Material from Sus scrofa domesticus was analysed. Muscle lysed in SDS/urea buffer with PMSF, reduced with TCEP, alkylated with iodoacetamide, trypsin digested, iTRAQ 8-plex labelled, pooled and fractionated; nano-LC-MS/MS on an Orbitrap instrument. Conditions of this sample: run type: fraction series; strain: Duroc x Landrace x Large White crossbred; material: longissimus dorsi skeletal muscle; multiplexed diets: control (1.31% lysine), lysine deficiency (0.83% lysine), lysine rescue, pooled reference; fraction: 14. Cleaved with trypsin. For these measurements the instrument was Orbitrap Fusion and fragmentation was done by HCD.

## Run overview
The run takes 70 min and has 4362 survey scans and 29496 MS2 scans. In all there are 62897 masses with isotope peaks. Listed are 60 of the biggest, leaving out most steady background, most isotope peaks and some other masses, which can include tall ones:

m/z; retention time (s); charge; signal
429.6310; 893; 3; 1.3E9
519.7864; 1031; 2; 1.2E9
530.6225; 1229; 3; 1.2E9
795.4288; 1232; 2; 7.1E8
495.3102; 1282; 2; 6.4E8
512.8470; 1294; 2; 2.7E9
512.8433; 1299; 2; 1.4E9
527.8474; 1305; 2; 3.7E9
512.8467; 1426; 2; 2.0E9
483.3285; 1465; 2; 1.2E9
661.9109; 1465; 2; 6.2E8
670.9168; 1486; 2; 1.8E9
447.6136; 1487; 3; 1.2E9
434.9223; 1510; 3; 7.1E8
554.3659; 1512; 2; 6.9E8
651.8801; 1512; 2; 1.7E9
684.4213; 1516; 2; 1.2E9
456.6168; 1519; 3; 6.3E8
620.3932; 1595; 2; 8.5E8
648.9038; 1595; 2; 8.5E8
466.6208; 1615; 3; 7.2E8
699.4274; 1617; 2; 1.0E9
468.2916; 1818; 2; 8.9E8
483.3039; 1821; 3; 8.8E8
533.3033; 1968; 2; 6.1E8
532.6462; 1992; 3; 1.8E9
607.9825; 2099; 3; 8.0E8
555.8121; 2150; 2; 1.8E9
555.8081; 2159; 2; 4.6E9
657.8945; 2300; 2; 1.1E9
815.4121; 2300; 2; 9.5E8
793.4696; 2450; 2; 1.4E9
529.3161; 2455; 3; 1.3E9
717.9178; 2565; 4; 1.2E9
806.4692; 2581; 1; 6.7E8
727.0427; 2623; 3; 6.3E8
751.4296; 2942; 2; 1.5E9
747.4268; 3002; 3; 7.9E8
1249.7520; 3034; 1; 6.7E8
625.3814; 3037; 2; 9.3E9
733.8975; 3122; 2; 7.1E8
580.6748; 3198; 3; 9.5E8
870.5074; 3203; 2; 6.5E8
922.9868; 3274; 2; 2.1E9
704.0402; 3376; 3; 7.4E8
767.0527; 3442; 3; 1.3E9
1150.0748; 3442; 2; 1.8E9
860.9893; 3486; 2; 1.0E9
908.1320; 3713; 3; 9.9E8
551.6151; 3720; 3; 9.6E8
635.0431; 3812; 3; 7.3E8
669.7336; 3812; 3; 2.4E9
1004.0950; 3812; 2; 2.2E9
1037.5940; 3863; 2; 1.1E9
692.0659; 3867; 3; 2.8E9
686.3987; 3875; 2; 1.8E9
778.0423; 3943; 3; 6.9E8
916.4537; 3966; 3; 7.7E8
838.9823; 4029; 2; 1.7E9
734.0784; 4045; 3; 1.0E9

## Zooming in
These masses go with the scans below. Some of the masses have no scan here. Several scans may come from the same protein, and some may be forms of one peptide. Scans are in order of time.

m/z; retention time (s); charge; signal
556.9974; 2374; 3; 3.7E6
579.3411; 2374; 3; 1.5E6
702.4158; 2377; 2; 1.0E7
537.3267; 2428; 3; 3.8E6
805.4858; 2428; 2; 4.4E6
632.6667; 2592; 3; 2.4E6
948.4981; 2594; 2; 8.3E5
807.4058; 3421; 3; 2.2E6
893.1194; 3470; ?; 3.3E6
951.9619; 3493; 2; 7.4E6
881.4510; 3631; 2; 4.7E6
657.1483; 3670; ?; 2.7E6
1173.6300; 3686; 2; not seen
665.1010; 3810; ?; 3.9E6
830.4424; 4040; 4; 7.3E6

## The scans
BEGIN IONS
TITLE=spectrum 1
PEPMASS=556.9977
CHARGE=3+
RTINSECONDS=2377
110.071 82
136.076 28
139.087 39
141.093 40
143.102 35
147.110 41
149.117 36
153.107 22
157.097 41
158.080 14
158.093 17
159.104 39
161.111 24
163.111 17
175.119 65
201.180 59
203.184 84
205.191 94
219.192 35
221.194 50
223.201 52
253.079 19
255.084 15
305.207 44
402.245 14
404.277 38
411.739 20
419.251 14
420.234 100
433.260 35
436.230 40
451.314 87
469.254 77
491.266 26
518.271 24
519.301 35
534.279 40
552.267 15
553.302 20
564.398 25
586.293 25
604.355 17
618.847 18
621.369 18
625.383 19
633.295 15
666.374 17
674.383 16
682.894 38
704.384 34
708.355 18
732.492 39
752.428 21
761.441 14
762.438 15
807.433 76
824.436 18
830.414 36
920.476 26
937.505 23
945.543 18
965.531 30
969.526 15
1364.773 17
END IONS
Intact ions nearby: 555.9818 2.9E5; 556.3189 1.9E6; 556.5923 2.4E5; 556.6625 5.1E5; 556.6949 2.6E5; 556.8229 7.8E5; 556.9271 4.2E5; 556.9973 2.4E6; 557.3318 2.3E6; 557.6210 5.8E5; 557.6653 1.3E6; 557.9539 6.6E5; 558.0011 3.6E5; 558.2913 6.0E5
Best hit: (itraq8)-DVFRDPALK(itraq8)
Probability: 0.99
From: Large ribosomal subunit protein eL27 (RPL27, A1XQU5)
Interpreted peaks: 411.739 (b4^2); 420.234 (b1); 451.314 (y1); 469.254 (b5^2); 518.271 (internal VFRD); 519.301 (b2); 553.302 (b7^2); 564.398 (y2); 625.383 (y8^2); 666.374 (b3); 732.492 (y4); 920.476 (b5-17); 937.505 (b5)

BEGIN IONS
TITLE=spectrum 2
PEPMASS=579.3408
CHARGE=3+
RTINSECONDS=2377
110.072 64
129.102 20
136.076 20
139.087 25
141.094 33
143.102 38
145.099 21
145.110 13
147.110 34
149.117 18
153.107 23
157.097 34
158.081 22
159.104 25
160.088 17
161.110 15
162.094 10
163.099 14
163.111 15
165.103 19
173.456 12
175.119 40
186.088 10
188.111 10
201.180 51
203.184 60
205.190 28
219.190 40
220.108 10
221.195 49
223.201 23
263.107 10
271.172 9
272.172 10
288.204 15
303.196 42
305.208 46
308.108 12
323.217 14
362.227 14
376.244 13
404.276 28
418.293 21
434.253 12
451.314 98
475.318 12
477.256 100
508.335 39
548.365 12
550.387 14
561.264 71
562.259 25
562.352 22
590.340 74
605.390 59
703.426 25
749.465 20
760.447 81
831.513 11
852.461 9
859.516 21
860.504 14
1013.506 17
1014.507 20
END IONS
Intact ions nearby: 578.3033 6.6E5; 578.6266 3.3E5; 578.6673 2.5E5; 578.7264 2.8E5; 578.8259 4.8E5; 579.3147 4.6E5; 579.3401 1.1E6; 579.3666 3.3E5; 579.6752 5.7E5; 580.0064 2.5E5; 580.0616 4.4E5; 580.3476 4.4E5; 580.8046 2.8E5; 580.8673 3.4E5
Best hit: (itraq8)-GDIIGVQGSPGK(itraq8)
Probability: 0.98
From: Lysine--tRNA ligase (KARS1, A0A8D2C300)
Interpreted peaks: 303.196 (y3^2); 305.208 (cleaved tag); 362.227 (b1); 451.314 (y1); 477.256 (b2); 508.335 (y2); 562.352 (a3); 590.340 (b3); 605.390 (y3); 703.426 (b4); 760.447 (b5); 831.513 (a6); 859.516 (b6)

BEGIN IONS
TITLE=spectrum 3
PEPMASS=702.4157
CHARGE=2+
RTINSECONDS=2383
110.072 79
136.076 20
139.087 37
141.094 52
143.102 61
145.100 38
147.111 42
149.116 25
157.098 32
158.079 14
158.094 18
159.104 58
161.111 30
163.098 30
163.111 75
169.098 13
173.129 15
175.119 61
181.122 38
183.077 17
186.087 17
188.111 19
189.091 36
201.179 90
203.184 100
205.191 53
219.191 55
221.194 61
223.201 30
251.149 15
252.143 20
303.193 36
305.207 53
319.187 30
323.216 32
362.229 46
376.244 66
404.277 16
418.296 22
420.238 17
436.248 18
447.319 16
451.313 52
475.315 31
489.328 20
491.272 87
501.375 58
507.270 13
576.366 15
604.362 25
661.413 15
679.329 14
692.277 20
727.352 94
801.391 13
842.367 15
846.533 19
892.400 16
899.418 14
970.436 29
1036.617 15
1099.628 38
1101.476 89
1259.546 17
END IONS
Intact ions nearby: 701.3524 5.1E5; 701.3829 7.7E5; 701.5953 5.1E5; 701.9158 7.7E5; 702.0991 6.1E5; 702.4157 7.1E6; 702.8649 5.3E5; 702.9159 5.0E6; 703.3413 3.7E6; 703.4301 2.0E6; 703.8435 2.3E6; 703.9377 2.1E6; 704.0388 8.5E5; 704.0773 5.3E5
Best hit: unassigned

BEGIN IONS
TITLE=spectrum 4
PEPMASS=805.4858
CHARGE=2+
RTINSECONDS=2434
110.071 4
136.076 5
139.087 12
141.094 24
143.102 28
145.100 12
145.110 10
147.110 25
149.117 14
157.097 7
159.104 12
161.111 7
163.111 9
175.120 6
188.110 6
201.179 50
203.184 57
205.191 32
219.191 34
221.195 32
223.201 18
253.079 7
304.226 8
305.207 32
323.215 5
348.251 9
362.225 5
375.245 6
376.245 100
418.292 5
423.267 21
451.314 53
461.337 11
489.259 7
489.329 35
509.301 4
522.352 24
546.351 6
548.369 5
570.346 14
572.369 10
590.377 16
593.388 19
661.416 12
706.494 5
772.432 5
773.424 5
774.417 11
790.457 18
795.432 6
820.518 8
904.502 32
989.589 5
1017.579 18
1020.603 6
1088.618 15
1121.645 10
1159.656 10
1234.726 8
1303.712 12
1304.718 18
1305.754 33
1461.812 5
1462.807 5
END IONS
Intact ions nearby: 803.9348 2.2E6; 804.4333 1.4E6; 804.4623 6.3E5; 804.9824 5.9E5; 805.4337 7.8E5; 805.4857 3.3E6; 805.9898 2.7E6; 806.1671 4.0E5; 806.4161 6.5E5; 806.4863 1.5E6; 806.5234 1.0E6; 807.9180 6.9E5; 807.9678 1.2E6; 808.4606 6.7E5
Best hit: (itraq8)-AITAENLAAK(itraq8)
Probability: 0.99
From: Acetyl-CoA acyltransferase 2 (ACAA2, A0A8D0NUH5)
Interpreted peaks: 348.251 (a1); 376.245 (b1); 451.314 (y1); 461.337 (a2); 489.329 (b2); 522.352 (y2); 572.369 (b3-18); 590.377 (b3); 593.388 (y3); 661.416 (b4); 790.457 (b5); 820.518 (y5); 904.502 (b6); 989.589 (a7); 1017.579 (b7); 1020.603 (y7); 1088.618 (b8); 1121.645 (y8); 1159.656 (b9); 1234.726 (y9)

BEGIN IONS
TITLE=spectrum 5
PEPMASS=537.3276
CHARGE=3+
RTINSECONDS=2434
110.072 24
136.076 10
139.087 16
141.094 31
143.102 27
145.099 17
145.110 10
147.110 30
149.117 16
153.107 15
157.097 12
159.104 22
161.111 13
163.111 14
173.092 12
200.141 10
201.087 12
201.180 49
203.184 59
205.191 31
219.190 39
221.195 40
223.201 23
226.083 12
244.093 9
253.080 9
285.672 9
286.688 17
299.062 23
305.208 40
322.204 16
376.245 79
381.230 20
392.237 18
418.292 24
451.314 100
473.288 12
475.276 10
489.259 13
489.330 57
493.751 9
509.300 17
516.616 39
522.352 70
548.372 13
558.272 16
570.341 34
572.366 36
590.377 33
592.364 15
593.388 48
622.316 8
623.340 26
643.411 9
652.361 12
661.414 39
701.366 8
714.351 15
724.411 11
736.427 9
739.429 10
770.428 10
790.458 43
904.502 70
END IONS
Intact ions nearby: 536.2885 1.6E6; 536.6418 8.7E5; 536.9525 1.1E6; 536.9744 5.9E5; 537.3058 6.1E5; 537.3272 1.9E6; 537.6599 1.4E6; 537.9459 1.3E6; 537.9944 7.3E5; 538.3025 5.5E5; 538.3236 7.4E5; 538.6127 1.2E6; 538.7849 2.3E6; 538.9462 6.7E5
Same neutral mass as scan 4, in a different charge state and at about the same time. Shared peaks include scan 4's b2, b3, b4, b5, b6, y1, y2 and y3.
Best hit: (itraq8)-AITAENLAAK(itraq8)
Probability: 0.99
From: Acetyl-CoA acyltransferase 2 (ACAA2, A0A8D0NUH5)
Interpreted peaks: 305.208 (cleaved tag); 376.245 (b1); 451.314 (y1); 475.276 (y6^2); 489.330 (b2); 522.352 (y2); 572.366 (b3-18); 590.377 (b3); 593.388 (y3); 643.411 (b4-18); 661.414 (b4); 790.458 (b5); 904.502 (b6)

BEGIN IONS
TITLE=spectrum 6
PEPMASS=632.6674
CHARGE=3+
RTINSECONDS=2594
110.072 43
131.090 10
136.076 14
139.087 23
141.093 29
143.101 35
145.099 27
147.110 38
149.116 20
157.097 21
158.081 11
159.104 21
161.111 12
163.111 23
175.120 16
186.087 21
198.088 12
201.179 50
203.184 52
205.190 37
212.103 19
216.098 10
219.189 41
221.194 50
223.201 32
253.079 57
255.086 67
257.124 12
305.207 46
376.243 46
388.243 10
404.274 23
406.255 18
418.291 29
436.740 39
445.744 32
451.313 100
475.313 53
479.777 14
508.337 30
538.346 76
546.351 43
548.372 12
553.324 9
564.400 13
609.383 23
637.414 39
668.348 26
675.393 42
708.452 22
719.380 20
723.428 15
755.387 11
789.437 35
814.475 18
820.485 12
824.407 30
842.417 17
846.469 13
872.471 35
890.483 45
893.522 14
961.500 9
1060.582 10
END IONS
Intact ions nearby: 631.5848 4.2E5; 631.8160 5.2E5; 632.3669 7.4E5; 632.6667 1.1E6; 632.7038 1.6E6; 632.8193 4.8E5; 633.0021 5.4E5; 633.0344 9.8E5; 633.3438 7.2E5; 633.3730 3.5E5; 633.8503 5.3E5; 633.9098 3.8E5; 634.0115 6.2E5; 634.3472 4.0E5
Best hit: (itraq8)-TFDSSFSPNTGK(itraq8)
Probability: 0.99
From: Non-selective voltage-gated ion channel VDAC1 (VDAC1, Q9MZ16)
Interpreted peaks: 406.255 (b1); 445.744 (y6-17^2); 451.313 (y1); 508.337 (y2); 553.324 (b2); 609.383 (y3); 668.348 (b3); 723.428 (y4); 755.387 (b4); 820.485 (y5); 824.407 (b5-18); 842.417 (b5); 890.483 (y6-17)

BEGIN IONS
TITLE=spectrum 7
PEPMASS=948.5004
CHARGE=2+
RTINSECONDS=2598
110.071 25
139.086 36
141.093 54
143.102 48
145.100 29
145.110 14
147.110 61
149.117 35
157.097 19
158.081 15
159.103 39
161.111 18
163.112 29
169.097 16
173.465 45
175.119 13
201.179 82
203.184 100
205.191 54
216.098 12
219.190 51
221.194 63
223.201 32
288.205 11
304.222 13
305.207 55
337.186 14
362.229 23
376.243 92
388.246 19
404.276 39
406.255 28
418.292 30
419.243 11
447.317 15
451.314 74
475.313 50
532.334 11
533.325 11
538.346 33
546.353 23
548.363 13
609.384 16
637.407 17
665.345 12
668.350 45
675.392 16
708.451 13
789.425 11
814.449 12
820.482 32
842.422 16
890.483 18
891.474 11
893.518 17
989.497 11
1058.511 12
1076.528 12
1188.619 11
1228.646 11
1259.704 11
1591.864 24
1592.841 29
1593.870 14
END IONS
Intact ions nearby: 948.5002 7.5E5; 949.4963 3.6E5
The same neutral mass as scan 6, in a different charge state and at about the same time. Shared peaks include scan 6's b1, b3, b5, y1, y3 and y5.
Best hit: (itraq8)-TFDSSFSPNTGK(itraq8)
Probability: 0.99
From: Non-selective voltage-gated ion channel VDAC1 (VDAC1, Q9MZ16)
Interpreted peaks: 406.255 (b1); 451.314 (y1); 609.384 (y3); 668.350 (b3); 820.482 (y5); 842.422 (b5); 890.483 (y6-17); 989.497 (b6); 1058.511 (b7-18); 1076.528 (b7); 1228.646 (y9)

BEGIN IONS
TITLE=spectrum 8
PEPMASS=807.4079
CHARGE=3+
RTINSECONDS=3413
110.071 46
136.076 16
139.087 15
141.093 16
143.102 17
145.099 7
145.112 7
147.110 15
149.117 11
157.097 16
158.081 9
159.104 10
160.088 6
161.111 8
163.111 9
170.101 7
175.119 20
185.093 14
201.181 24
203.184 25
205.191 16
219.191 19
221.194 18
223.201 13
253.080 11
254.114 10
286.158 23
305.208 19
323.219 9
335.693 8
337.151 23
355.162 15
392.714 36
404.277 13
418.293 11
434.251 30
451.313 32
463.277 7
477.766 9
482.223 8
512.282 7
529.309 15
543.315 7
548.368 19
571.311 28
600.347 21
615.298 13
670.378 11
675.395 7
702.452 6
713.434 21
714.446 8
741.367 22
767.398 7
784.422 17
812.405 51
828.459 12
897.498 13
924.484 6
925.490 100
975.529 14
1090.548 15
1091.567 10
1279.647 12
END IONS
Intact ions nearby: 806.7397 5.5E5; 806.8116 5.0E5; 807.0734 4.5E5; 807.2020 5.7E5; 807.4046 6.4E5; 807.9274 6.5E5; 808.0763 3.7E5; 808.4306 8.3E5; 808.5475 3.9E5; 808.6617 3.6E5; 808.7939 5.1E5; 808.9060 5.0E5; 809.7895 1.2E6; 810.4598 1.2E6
Best hit: (itraq8)-EHVNLGC(cam)DVDFDIAGPSIR isolated at M+2
Probability: 0.99
From: Non-selective voltage-gated ion channel VDAC1 (VDAC1, Q9MZ16)
Interpreted peaks: 110.071 (Imm-H); 175.119 (y1); 286.158 (b2^2); 335.693 (b3^2); 392.714 (b4^2); 434.251 (b1); 477.766 (b6^2); 512.282 (y5-17); 529.309 (y5); 543.315 (a2); 571.311 (b2); 600.347 (y6); 615.298 (b8^2); 670.378 (b3); 713.434 (y7); 767.398 (b4-17); 784.422 (b4); 828.459 (y8); 897.498 (b5); 975.529 (y9); 1090.548 (y10)

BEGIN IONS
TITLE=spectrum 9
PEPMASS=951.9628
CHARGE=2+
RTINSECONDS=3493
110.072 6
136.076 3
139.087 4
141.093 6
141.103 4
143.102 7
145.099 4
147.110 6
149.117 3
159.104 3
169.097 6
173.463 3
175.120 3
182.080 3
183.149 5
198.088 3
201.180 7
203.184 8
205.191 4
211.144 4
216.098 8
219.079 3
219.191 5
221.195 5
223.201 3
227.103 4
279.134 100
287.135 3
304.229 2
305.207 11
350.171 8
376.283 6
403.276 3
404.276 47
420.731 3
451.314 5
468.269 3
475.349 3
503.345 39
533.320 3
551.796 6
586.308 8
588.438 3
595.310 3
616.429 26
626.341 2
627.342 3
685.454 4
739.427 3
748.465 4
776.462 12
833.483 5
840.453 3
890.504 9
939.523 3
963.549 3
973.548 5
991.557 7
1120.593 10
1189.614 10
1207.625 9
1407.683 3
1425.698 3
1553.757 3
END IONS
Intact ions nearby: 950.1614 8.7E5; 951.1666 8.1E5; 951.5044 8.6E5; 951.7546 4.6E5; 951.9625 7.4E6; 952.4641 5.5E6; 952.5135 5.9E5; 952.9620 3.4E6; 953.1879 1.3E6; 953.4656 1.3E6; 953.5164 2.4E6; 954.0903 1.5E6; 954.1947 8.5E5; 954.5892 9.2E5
Best hit: (itraq8)-VVLC(cam)GGTESMSQAPY
Probability: 0.99
From: Acetyl-CoA acyltransferase 2 (ACAA2, A0A8D0NUH5)
Interpreted peaks: 136.076 (Imm-Y); 141.103 (internal AP-28); 169.097 (internal AP); 182.080 (y1); 198.088 (internal SQ-18); 216.098 (internal SQ); 219.079 (internal SM); 279.134 (y2); 287.135 (internal SQA); 350.171 (y3); 376.283 (a1); 404.276 (b1); 475.349 (a2); 503.345 (b2); 588.438 (a3); 616.429 (b3); 748.465 (a4); 776.462 (b4); 833.483 (b5); 890.504 (b6); 973.548 (b7-18); 991.557 (b7); 1120.593 (b8); 1189.614 (b9-18); 1207.625 (b9); 1407.683 (b11-18); 1425.698 (b11); 1553.757 (b12)

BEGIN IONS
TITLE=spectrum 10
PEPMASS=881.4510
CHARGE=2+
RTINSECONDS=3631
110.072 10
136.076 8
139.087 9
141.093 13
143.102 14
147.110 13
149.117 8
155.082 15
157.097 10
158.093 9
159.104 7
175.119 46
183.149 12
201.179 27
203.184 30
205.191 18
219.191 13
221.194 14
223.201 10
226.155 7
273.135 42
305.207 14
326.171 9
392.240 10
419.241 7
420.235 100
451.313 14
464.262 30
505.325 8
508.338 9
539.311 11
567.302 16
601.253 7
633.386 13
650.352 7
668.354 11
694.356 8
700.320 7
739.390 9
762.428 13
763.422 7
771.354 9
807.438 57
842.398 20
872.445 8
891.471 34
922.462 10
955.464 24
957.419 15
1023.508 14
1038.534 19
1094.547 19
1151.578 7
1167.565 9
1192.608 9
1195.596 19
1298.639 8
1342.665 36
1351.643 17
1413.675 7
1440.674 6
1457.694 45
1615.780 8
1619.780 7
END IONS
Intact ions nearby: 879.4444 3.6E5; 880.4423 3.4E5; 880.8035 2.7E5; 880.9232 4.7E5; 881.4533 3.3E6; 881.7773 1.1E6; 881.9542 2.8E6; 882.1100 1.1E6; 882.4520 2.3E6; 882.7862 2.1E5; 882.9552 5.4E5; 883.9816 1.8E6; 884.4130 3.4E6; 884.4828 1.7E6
Best hit: (itraq8)-DFTATDLTEFAAR
Probability: 0.99
From: Acetyl-CoA acyltransferase 2 (ACAA2, A0A8D0NUH5)
Interpreted peaks: 158.093 (y1-17); 175.119 (y1); 392.240 (a1); 420.235 (b1); 464.262 (y4); 539.311 (a2); 567.302 (b2); 650.352 (b3-18); 668.354 (b3); 694.356 (y6); 739.390 (b4); 807.438 (y7); 872.445 (prec-18^2); 922.462 (y8); 955.464 (b6); 1023.508 (y9); 1094.547 (y10); 1151.578 (b8-18); 1195.596 (y11); 1298.639 (b9); 1342.665 (y12)
Probably co-isolated: (itraq8)-SLQEEFPGVPSPLDAAVEC(cam)HR (3+), giving 505.325 (b2); 601.253 (y4); 633.386 (b3); 700.320 (y5); 762.428 (b4); 771.354 (y6); 842.398 (y7); 891.471 (b5); 957.419 (y8); 1038.534 (b6); 1192.608 (b8); 1351.643 (y12)

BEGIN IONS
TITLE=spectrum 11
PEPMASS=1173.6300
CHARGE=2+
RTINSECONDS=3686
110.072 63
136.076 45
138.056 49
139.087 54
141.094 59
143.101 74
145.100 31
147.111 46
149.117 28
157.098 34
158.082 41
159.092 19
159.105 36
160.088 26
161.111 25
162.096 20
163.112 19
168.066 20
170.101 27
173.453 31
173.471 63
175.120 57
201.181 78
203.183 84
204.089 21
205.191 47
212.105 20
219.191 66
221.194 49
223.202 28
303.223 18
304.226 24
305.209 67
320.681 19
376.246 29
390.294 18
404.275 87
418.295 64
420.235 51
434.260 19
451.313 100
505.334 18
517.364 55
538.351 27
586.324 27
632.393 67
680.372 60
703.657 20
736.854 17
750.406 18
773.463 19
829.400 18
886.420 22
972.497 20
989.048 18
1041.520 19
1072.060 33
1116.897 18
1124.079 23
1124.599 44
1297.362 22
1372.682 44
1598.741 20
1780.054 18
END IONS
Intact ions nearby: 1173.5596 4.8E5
Best hit: none found

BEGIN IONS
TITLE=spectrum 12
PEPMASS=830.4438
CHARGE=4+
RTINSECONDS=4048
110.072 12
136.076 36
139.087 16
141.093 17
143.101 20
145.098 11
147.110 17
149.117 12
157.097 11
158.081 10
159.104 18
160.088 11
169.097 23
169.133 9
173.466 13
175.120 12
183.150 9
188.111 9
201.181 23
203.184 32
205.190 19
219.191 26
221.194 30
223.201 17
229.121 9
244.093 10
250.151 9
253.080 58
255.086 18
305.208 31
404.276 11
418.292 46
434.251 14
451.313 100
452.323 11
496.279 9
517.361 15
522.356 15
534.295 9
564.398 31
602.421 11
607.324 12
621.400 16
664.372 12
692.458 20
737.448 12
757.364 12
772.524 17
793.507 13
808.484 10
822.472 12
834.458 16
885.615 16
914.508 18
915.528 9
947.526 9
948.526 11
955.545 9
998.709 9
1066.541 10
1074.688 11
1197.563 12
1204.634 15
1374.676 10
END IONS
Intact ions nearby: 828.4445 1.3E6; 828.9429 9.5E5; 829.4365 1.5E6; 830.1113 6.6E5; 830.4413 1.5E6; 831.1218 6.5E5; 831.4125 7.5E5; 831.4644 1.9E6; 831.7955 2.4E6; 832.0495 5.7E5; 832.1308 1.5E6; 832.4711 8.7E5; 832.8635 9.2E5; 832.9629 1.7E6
Best hit: (itraq8)-IVGYFASGC(cam)DPSIM(ox)GIGPVPAITGALK(itraq8) isolated at M+3
Probability: 0.45
Other contenders: (itraq8)-IVGYFASGC(cam)DP(ox)SIMGIGPVPAITGALK(itraq8) isolated at M+3 [0.20]; (itraq8)-IVGYFASGC(cam)DPSIMGIGP(ox)VPAITGALK(itraq8) isolated at M+3 [0.20]
From: Acetyl-CoA acyltransferase 2 (ACAA2, A0A8D0NUH5)
Interpreted peaks, assuming the first: 136.076 (Imm-Y); 418.292 (b1); 451.313 (y1); 517.361 (b2); 564.398 (y2); 692.458 (y4); 737.448 (b4); 793.507 (y5); 955.545 (b6); 1074.688 (y8); 1374.676 (b10)

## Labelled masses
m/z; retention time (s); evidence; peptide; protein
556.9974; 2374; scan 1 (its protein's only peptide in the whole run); (itraq8)-DVFRDPALK(itraq8); RPL27 (rests on one peptide)
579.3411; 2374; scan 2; (itraq8)-GDIIGVQGSPGK(itraq8); KARS1
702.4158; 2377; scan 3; unassigned; -
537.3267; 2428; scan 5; (itraq8)-AITAENLAAK(itraq8); ACAA2
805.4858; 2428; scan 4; (itraq8)-AITAENLAAK(itraq8); ACAA2
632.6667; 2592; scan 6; (itraq8)-TFDSSFSPNTGK(itraq8); VDAC1
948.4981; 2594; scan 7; (itraq8)-TFDSSFSPNTGK(itraq8); VDAC1
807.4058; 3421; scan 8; (itraq8)-EHVNLGC(cam)DVDFDIAGPSIR isolated at M+2; VDAC1
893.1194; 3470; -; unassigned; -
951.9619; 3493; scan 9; (itraq8)-VVLC(cam)GGTESMSQAPY; ACAA2
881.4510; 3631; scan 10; (itraq8)-DFTATDLTEFAAR; ACAA2
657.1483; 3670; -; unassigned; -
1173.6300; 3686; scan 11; unassigned; -
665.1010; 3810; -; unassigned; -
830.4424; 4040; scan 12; (itraq8)-IVGYFASGC(cam)DPSIM(ox)GIGPVPAITGALK(itraq8) isolated at M+3 (site uncertain); ACAA2

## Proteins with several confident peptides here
- Scans 4, 5, 9, 10 and 12: 4 peptides of Acetyl-CoA acyltransferase 2 (ACAA2, A0A8D0NUH5). These scans cover residues 26-38, 113-127, 162-171 and 279-305 of its 398 residues.
- Scans 6, 7 and 8: 2 peptides of Non-selective voltage-gated ion channel VDAC1 (VDAC1, Q9MZ16). These scans cover residues 98-109 and 121-139 of its 283 residues.